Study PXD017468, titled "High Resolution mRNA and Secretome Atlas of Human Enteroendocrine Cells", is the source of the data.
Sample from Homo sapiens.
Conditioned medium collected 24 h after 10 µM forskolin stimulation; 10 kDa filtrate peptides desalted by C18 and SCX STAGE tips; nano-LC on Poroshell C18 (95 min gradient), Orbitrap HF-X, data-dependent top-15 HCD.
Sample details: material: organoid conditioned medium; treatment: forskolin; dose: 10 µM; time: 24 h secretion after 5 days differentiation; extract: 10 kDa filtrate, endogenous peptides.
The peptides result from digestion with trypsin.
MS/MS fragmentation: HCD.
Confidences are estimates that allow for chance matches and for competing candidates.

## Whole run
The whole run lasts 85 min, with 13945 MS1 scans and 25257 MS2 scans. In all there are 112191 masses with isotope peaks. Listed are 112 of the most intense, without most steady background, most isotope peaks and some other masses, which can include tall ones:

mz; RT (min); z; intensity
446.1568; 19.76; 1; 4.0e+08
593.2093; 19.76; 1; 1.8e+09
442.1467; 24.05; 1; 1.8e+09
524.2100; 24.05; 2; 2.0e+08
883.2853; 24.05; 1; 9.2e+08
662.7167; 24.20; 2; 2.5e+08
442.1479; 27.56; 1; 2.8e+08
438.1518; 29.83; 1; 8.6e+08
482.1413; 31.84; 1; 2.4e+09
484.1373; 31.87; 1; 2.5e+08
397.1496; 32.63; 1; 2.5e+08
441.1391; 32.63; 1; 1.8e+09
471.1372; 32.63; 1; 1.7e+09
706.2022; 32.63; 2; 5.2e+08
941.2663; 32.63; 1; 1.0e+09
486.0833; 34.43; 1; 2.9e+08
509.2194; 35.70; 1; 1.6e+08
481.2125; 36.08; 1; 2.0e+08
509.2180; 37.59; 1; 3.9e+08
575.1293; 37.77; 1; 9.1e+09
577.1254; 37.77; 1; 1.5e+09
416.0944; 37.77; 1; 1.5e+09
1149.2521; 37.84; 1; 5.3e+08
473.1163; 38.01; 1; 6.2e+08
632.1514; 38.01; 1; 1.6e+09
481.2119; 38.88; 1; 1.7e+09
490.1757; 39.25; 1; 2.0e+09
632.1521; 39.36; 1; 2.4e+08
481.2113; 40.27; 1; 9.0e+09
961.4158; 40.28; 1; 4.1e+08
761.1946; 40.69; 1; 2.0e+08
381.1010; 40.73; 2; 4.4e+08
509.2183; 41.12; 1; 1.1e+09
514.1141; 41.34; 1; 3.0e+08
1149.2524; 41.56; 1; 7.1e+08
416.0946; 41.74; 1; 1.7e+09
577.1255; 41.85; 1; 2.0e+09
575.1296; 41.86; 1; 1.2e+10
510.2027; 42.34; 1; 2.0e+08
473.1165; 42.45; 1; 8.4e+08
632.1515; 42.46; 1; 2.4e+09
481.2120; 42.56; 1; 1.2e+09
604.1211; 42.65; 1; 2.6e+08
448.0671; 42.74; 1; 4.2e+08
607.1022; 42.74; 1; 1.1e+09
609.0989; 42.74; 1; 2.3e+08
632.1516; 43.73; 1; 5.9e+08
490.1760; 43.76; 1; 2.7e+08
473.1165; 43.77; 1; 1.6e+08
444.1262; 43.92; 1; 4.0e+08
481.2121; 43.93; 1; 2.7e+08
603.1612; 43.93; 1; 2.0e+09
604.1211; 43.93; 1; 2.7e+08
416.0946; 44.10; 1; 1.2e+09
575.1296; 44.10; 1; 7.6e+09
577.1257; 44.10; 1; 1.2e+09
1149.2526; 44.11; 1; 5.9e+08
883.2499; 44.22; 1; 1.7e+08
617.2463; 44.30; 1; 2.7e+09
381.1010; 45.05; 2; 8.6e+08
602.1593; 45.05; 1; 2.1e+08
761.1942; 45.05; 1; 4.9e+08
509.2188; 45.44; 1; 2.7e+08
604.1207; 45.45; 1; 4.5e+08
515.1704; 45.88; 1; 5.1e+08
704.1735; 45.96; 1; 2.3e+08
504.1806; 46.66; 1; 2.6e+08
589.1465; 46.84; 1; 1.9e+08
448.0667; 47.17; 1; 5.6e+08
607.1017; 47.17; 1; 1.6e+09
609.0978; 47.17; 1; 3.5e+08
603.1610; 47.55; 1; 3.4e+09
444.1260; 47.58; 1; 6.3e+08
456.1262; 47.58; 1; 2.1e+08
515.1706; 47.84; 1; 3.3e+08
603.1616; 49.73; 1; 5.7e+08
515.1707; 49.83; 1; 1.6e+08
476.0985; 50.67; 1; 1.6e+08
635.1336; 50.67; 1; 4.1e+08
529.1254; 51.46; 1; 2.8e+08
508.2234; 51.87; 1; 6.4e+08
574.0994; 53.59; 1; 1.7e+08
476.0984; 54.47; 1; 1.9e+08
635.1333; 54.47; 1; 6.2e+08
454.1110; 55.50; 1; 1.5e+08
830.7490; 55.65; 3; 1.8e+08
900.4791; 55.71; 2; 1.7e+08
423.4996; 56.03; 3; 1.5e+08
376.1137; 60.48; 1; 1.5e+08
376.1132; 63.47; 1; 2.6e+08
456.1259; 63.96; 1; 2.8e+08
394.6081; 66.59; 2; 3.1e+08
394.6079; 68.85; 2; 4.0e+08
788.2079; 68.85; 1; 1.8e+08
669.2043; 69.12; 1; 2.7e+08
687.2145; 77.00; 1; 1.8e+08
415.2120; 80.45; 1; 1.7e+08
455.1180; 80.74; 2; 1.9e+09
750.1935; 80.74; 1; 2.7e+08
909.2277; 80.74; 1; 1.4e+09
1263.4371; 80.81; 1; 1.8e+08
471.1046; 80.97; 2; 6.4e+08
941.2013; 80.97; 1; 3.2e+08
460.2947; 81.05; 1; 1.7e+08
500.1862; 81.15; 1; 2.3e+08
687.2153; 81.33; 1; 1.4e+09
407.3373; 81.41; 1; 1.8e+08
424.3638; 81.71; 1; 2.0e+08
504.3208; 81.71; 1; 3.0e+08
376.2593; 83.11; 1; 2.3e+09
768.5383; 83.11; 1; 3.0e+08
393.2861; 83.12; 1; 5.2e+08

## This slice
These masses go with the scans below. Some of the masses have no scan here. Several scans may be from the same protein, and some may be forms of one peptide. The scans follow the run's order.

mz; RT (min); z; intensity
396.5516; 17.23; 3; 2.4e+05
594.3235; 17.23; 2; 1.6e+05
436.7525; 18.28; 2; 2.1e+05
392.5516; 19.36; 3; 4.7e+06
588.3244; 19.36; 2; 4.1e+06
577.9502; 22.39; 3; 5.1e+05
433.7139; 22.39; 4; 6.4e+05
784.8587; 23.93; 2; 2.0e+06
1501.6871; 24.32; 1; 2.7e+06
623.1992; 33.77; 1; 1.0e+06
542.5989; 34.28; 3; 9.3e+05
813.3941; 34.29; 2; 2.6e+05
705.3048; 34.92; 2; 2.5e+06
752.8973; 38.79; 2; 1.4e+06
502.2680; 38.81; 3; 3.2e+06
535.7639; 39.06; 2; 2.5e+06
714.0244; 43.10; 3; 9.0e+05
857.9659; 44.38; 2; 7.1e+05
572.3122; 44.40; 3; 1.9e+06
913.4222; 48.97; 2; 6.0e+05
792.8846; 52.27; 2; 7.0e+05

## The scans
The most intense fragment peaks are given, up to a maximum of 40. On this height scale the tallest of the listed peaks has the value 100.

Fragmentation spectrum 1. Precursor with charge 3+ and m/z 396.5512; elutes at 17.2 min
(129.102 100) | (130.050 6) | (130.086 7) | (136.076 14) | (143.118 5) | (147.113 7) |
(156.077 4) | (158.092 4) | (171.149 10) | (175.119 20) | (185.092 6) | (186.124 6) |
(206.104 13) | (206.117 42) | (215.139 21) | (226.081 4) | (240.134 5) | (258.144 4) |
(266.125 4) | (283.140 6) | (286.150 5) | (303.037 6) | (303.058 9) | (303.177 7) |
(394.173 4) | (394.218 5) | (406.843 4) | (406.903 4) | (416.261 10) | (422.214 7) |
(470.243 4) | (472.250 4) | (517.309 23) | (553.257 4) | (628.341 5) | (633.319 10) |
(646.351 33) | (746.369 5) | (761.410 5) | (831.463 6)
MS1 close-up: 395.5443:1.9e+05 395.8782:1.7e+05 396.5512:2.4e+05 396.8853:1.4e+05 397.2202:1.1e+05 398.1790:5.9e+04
Top candidate: LENGKETLQR (99%)
Source protein: HLA class I histocompatibility antigen, A alpha chain (HLA-A, P04439) (or a close relative)
Peak annotations:
m/z 158.092: y1-NH3
m/z 175.119: y1
m/z 215.139: a2
m/z 286.150: y2-NH3
m/z 303.177: y2
m/z 416.261: y3
m/z 517.309: y4
m/z 628.341: y5-H2O
m/z 646.351: y5
m/z 831.463: y7

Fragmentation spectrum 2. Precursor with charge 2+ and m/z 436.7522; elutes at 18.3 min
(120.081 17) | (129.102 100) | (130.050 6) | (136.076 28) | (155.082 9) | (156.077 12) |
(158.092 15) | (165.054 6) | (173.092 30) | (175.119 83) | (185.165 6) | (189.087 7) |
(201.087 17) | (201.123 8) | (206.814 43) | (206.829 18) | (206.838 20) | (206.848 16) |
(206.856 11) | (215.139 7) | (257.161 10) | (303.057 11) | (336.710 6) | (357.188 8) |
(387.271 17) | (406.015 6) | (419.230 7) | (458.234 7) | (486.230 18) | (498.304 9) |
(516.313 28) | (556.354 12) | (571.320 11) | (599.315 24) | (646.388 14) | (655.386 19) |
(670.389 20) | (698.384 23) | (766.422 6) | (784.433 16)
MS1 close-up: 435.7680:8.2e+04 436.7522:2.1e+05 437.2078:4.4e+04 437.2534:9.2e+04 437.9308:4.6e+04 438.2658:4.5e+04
Top candidate: AEREIVR (98%)
Source protein: Actin, cytoplasmic 2 (ACTG1, P63261) (or a close relative)
Peak annotations:
m/z 158.092: y1-NH3
m/z 173.092: a2
m/z 175.119: y1
m/z 201.087: b2
m/z 257.161: y2-NH3
m/z 336.710: y5++
m/z 357.188: b3
m/z 387.271: y3
m/z 458.234: a4
m/z 486.230: b4
m/z 498.304: y4-H2O
m/z 516.313: y4
m/z 571.320: a5
m/z 599.315: b5
m/z 655.386: y5-NH3
m/z 670.389: a6
m/z 698.384: b6
m/z 784.433: y6-NH3

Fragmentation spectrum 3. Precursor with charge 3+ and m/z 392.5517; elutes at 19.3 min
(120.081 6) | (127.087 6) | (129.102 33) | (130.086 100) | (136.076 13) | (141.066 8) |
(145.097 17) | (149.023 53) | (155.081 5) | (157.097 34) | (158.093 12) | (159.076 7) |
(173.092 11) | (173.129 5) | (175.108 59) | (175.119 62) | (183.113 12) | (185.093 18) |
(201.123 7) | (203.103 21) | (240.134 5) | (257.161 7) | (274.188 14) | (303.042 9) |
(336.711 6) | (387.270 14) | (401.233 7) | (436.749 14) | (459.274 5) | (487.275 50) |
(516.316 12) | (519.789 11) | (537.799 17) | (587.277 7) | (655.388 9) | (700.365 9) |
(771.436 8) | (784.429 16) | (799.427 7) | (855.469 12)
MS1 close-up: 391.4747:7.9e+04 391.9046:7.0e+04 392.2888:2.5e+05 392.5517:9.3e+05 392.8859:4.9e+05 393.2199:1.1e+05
Relative to scan 2, this peptide measures about 303.14 Da heavier. Recurring here: that scan's y1, y3, y4 and y5++.
Top candidate: TTTAEREIVR (99%)
Source protein: Actin, cytoplasmic 2 (ACTG1, P63261) (or a close relative)
Peak annotations:
m/z 145.097: int(TA-CO)
m/z 155.081: int(TA-H2O)
m/z 158.093: y1-NH3
m/z 173.092: int(TA)
m/z 175.108: a2
m/z 175.119: y1
m/z 185.093: b2-H2O
m/z 203.103: b2
m/z 257.161: y2-NH3
m/z 274.188: y2
m/z 336.711: y5++
m/z 387.270: y3
m/z 401.233: y6++
m/z 436.749: y7++
m/z 487.275: y8++
m/z 516.316: y4
m/z 537.799: y9++
m/z 655.388: y5-NH3
m/z 784.429: y6-NH3
m/z 855.469: y7-NH3

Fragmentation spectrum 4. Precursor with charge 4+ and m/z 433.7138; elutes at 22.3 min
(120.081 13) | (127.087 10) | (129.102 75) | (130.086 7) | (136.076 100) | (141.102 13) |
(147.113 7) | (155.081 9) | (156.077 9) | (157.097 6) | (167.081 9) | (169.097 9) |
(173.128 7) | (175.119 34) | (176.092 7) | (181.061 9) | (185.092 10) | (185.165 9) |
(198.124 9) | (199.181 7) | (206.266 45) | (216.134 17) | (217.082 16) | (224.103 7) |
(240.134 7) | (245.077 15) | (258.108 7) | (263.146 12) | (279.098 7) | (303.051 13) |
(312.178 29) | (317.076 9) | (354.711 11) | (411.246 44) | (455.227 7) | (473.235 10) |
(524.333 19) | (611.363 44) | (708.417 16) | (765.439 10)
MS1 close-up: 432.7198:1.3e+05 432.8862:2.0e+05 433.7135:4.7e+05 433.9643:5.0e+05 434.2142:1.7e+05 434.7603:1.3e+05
Top candidate: SKQEYDESGPSIVHR (99%)
Source protein: Actin, cytoplasmic 2 (ACTG1, P63261) (or a close relative)
Peak annotations:
m/z 127.087: int(GP-CO)
m/z 136.076: immonium Y
m/z 155.081: int(GP)
m/z 157.097: int(PS-CO)
m/z 167.081: int(PS-H2O)
m/z 175.119: y1
m/z 185.092: int(PS)
m/z 198.124: b2-H2O
m/z 216.134: b2
m/z 217.082: int(ES)
m/z 245.077: int(DE)
m/z 258.108: int(QE)
m/z 279.098: int(YD)
m/z 312.178: y2
m/z 354.711: y6++
m/z 411.246: y3
m/z 455.227: b4-H2O
m/z 473.235: b4
m/z 524.333: y4
m/z 611.363: y5
m/z 708.417: y6
m/z 765.439: y7

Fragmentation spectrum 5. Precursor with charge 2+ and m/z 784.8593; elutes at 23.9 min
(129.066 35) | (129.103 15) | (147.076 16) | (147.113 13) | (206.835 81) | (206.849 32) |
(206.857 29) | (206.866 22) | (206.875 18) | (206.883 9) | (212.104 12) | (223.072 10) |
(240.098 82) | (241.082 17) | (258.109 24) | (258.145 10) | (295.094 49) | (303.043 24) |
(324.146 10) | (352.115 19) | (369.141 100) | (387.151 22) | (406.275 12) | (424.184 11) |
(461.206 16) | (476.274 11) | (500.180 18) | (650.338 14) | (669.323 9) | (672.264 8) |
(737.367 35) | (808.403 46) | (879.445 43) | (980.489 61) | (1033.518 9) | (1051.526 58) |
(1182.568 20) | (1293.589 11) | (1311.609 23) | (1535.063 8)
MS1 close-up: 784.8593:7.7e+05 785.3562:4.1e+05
Top candidate: EQEMATAASSSSLEK (99%)
Source protein: Actin, cytoplasmic 2 (ACTG1, P63261) (or a close relative)
Peak annotations:
m/z 129.103: y1-H2O
m/z 147.113: y1
m/z 240.098: b2-H2O
m/z 241.082: b2-NH3
m/z 258.109: b2
m/z 258.145: y2-H2O
m/z 369.141: b3-H2O
m/z 387.151: b3
m/z 476.274: y4
m/z 500.180: b4-H2O
m/z 650.338: y6
m/z 672.264: b6-H2O
m/z 737.367: y7
m/z 808.403: y8
m/z 879.445: y9
m/z 980.489: y10
m/z 1033.518: y11-H2O
m/z 1051.526: y11
m/z 1182.568: y12
m/z 1293.589: y13-H2O
m/z 1311.609: y13

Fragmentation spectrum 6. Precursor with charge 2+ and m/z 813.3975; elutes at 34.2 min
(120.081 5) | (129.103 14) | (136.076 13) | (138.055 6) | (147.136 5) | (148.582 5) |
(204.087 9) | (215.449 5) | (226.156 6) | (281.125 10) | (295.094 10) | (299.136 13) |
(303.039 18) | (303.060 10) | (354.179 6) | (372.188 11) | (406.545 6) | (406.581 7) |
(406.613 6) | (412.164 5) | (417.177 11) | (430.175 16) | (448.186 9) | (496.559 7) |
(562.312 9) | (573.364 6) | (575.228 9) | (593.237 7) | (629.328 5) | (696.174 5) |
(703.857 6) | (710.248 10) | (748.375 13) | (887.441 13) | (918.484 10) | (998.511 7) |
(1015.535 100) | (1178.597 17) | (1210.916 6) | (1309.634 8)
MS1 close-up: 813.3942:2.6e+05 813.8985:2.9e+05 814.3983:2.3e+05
Top candidate: GGTTMYPGIADRMQK (90%)
Source protein: Actin, cytoplasmic 2 (ACTG1, P63261) (or a close relative)
Peak annotations:
m/z 129.103: y1-H2O
m/z 136.076: immonium Y
m/z 299.136: b4-H2O
m/z 430.175: b5-H2O
m/z 448.186: b5
m/z 562.312: y4
m/z 593.237: b6-H2O
m/z 748.375: y6
m/z 918.484: y8
m/z 998.511: y9-NH3
m/z 1015.535: y9
m/z 1178.597: y10
m/z 1309.634: y11

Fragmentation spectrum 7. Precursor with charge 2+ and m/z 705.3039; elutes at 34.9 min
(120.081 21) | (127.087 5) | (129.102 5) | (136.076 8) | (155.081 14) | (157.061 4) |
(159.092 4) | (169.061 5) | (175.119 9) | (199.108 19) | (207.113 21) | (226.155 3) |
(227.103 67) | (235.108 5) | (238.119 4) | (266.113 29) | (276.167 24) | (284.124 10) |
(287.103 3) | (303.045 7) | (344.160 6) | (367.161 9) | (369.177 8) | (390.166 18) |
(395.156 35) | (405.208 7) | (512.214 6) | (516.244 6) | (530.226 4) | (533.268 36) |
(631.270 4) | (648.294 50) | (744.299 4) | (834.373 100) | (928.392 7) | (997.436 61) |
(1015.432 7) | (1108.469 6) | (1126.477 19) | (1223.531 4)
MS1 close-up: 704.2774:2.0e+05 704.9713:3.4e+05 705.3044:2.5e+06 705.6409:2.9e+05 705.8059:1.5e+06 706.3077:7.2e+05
Top candidate: EGPEYWDQETR (99%)
Source protein: HLA class I histocompatibility antigen, A alpha chain (HLA-A, P04439)
Peak annotations:
m/z 127.087: int(GP-CO)
m/z 136.076: immonium Y
m/z 155.081: int(GP)
m/z 159.092: immonium W
m/z 169.061: b2-H2O
m/z 175.119: y1
m/z 199.108: int(PE-CO)
m/z 227.103: int(PE)
m/z 266.113: b3-H2O
m/z 276.167: y2
m/z 284.124: b3
m/z 390.166: int(PEY)
m/z 395.156: b4-H2O
m/z 405.208: y3
m/z 516.244: y4-NH3
m/z 533.268: y4
m/z 631.270: y5-NH3
m/z 648.294: y5
m/z 744.299: b6-H2O
m/z 834.373: y6
m/z 997.436: y7
m/z 1108.469: y8-H2O
m/z 1126.477: y8
m/z 1223.531: y9

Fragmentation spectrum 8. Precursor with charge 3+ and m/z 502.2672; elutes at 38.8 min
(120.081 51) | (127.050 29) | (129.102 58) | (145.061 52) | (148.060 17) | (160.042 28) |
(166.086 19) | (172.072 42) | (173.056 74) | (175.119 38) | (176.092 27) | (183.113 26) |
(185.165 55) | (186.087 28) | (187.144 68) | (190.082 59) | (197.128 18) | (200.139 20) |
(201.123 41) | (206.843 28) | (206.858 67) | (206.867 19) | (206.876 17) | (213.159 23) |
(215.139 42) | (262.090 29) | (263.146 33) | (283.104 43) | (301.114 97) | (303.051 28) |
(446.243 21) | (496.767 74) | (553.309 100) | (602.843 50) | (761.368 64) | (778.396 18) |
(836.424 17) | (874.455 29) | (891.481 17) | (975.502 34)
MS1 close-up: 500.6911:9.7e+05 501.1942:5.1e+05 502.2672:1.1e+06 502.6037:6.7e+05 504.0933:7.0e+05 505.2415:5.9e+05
Top candidate: DGQVITIGNERFR (99%)
Source protein: Actin, cytoplasmic 2 (ACTG1, P63261) (or a close relative)
Peak annotations:
m/z 120.081: immonium F
m/z 145.061: a2
m/z 172.072: int(GN)
m/z 173.056: b2
m/z 175.119: y1
m/z 185.165: int(VI-CO)
m/z 186.087: int(GQ)
m/z 187.144: int(IT-CO)
m/z 197.128: int(IT-H2O)
m/z 213.159: int(VI)
m/z 215.139: int(IT)
m/z 283.104: b3-H2O
m/z 301.114: b3
m/z 446.243: y7++
m/z 496.767: y8++
m/z 553.309: y9++
m/z 602.843: y10++
m/z 761.368: y6-NH3
m/z 778.396: y6
m/z 874.455: y7-NH3
m/z 891.481: y7
m/z 975.502: y8-NH3

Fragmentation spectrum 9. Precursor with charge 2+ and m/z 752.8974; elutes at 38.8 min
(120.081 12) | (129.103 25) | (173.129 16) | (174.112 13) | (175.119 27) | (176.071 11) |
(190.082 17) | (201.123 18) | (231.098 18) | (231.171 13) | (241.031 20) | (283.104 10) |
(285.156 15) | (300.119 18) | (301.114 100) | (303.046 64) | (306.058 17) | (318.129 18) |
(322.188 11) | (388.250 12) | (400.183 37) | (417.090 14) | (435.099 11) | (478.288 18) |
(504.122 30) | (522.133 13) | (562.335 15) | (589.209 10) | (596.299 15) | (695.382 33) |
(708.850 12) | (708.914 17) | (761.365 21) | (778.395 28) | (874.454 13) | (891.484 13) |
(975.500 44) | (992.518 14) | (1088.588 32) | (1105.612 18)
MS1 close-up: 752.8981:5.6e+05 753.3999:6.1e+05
Same neutral mass as scan 8, at another charge and at about the same time. Shared peaks include that scan's b3, y1, y6 and y7.
Top candidate: DGQVITIGNERFR (99%)
Source protein: Actin, cytoplasmic 2 (ACTG1, P63261) (or a close relative)
Peak annotations:
m/z 120.081: immonium F
m/z 175.119: y1
m/z 283.104: b3-H2O
m/z 285.156: int(GQV)
m/z 301.114: b3
m/z 322.188: y2
m/z 400.183: b4
m/z 478.288: y3
m/z 596.299: b6-H2O
m/z 695.382: y12++
m/z 761.365: y6-NH3
m/z 778.395: y6
m/z 874.454: y7-NH3
m/z 891.484: y7
m/z 975.500: y8-NH3
m/z 1088.588: y9-NH3
m/z 1105.612: y9

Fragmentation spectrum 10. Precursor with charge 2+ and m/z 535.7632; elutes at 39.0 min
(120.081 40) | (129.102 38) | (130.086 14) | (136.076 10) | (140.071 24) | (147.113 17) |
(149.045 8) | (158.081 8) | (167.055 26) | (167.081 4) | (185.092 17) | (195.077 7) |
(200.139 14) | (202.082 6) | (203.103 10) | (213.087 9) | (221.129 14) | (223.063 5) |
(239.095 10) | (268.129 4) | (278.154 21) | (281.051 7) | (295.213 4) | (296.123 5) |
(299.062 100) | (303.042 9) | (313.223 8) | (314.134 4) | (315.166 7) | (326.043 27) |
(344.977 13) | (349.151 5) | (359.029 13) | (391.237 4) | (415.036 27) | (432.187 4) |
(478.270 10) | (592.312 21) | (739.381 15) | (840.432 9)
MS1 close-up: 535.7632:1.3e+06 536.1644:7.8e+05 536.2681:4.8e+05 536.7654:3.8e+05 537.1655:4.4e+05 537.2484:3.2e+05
Top candidate: ETTFNSIMK (99%)
Source protein: Actin, cytoplasmic 2 (ACTG1, P63261) (or a close relative)
Peak annotations:
m/z 120.081: immonium F
m/z 129.102: y1-H2O
m/z 130.086: y1-NH3
m/z 147.113: y1
m/z 203.103: a2
m/z 213.087: b2-H2O
m/z 278.154: y2
m/z 314.134: b3-H2O
m/z 315.166: int(NSI)
m/z 349.151: int(FNS)
m/z 391.237: y3
m/z 478.270: y4
m/z 592.312: y5
m/z 739.381: y6
m/z 840.432: y7

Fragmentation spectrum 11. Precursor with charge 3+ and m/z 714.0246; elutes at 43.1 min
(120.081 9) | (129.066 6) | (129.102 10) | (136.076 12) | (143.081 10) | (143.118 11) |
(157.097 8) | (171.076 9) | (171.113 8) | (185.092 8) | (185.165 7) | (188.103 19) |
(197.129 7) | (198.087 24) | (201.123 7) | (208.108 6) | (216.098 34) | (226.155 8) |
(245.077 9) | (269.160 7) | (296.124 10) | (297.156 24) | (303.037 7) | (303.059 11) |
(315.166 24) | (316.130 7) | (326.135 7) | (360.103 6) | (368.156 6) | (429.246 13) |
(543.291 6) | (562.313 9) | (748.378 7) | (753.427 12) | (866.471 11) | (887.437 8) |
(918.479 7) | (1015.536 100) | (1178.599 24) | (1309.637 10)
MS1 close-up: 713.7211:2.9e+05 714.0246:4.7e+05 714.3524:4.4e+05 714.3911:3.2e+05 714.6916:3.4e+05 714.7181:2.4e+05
Compared with scan 6, this peptide measures about 514.27 Da heavier. Recurring here: that scan's y4, y6, y8, y9, y10 and y11.
Top candidate: NTVLSGGTTMYPGIADRMQK (90%)
Source protein: Actin, cytoplasmic 2 (ACTG1, P63261) (or a close relative)
Peak annotations:
m/z 129.102: y1-H2O
m/z 136.076: immonium Y
m/z 143.118: int(GI-CO)
m/z 171.113: int(GI)
m/z 188.103: a2
m/z 198.087: b2-H2O
m/z 201.123: int(TV)
m/z 216.098: b2
m/z 297.156: b3-H2O
m/z 315.166: b3
m/z 562.313: y4
m/z 748.378: y6
m/z 918.479: y8
m/z 1015.536: y9
m/z 1178.599: y10
m/z 1309.637: y11

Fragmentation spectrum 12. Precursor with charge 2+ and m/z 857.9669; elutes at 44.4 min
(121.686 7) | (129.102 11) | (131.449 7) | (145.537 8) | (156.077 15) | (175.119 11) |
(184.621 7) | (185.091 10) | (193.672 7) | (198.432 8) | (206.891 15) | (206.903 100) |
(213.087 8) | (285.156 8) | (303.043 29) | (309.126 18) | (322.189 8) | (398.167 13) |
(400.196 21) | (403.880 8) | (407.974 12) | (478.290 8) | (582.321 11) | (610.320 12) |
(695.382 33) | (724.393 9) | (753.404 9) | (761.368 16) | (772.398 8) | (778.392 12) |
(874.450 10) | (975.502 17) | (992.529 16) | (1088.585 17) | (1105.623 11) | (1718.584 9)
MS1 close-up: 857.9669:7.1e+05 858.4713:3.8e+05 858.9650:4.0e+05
Compared with scan 9, this peptide measures about 210.14 Da heavier. Shared peaks include scan 9's y1, y2, y3, y6, y9 and y12++. Moved by the same mass: that scan's b4 to 610.320 (b6 here).
Top candidate: LPDGQVITIGNERFR (99%)
Source protein: Actin, cytoplasmic 2 (ACTG1, P63261) (or a close relative)
Peak annotations:
m/z 175.119: y1
m/z 285.156: int(GQV)
m/z 322.189: y2
m/z 398.167: int(PDGQ)
m/z 400.196: int(NER)
m/z 478.290: y3
m/z 610.320: b6
m/z 695.382: y12++
m/z 761.368: y6-NH3
m/z 778.392: y6
m/z 874.450: y7-NH3
m/z 975.502: y8-NH3
m/z 992.529: y8
m/z 1088.585: y9-NH3
m/z 1105.623: y9

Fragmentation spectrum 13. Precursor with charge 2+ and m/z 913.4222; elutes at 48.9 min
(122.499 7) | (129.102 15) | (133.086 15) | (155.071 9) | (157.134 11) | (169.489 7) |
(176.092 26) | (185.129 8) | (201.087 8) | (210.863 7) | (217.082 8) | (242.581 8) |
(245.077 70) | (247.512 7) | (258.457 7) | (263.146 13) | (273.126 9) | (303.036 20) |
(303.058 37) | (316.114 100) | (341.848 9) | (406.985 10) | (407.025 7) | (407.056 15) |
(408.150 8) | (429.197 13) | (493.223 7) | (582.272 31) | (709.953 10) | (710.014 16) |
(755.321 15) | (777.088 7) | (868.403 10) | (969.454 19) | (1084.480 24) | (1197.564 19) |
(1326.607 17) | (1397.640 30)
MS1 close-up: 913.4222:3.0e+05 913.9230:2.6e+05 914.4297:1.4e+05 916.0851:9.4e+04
Top candidate: DEAIAELDTLNEDSYK (99%)
Source protein: 14-3-3 protein theta (YWHAQ, P27348)
Peak annotations:
m/z 129.102: y1-H2O
m/z 157.134: int(AI-CO)
m/z 185.129: int(AI)
m/z 201.087: int(EA)
m/z 217.082: a2
m/z 245.077: b2
m/z 316.114: b3
m/z 429.197: b4
m/z 755.321: y6
m/z 868.403: y7
m/z 969.454: y8
m/z 1084.480: y9
m/z 1197.564: y10
m/z 1326.607: y11
m/z 1397.640: y12

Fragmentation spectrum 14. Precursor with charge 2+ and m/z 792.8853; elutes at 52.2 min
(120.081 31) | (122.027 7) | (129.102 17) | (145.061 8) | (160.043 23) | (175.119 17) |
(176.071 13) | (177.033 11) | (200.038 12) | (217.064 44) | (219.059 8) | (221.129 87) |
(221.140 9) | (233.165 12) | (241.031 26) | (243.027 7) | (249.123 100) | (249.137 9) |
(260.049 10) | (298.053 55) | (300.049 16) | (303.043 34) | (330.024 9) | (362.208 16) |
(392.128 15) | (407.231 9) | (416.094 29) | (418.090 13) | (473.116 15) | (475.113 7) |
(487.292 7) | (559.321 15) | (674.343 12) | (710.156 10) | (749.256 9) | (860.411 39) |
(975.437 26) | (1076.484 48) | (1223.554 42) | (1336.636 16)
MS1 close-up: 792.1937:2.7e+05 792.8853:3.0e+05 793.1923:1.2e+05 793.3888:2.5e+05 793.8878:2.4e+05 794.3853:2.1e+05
Top candidate: TFIFTDGEDEALAR (99%)
Source protein: Beta-1,3-N-acetylglucosaminyltransferase lunatic fringe (LFNG, Q8NES3)
Peak annotations:
m/z 120.081: immonium F
m/z 175.119: y1
m/z 221.129: a2
m/z 249.123: b2
m/z 362.208: b3
m/z 559.321: y5
m/z 674.343: y6
m/z 860.411: y8
m/z 975.437: y9
m/z 1076.484: y10
m/z 1223.554: y11
m/z 1336.636: y12

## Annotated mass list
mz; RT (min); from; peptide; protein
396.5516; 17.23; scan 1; LENGKETLQR; HLA-A (or a close relative)
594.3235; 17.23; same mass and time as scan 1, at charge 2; LENGKETLQR; HLA-A (or a close relative)
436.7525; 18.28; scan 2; AEREIVR; ACTG1 (or a close relative)
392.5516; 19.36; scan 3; TTTAEREIVR; ACTG1 (or a close relative)
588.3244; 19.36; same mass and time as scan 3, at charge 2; TTTAEREIVR; ACTG1 (or a close relative)
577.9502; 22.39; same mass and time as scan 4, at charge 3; SKQEYDESGPSIVHR; ACTG1 (or a close relative)
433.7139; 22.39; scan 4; SKQEYDESGPSIVHR; ACTG1 (or a close relative)
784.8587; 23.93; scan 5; EQEMATAASSSSLEK; ACTG1 (or a close relative)
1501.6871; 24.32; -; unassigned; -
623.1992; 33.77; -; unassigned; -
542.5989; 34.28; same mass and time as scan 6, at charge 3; GGTTMYPGIADRMQK; ACTG1 (or a close relative)
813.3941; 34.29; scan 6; GGTTMYPGIADRMQK; ACTG1 (or a close relative)
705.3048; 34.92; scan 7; EGPEYWDQETR; HLA-A
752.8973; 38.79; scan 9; DGQVITIGNERFR; ACTG1 (or a close relative)
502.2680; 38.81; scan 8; DGQVITIGNERFR; ACTG1 (or a close relative)
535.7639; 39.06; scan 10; ETTFNSIMK; ACTG1 (or a close relative)
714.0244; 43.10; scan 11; NTVLSGGTTMYPGIADRMQK; ACTG1 (or a close relative)
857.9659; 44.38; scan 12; LPDGQVITIGNERFR; ACTG1 (or a close relative)
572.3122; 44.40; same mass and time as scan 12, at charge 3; LPDGQVITIGNERFR; ACTG1 (or a close relative)
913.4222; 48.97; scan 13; DEAIAELDTLNEDSYK; YWHAQ
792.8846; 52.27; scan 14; TFIFTDGEDEALAR; LFNG

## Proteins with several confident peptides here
- Scans 1 and 7: 2 peptides of HLA class I histocompatibility antigen, A alpha chain (HLA-A, P04439). These scans cover residues 79-89 and 196-205 of its 365 residues. 1 of the peptides could also come from a close relative.
- Scans 2, 3, 4, 5, 6, 8, 9, 10, 11 and 12: 9 peptides of Actin, cytoplasmic 2 (ACTG1, P63261). These scans cover residues 201-210, 224-238, 242-256, 276-284, 296-315 and 358-372 of its 375 residues. Each could also come from a close relative.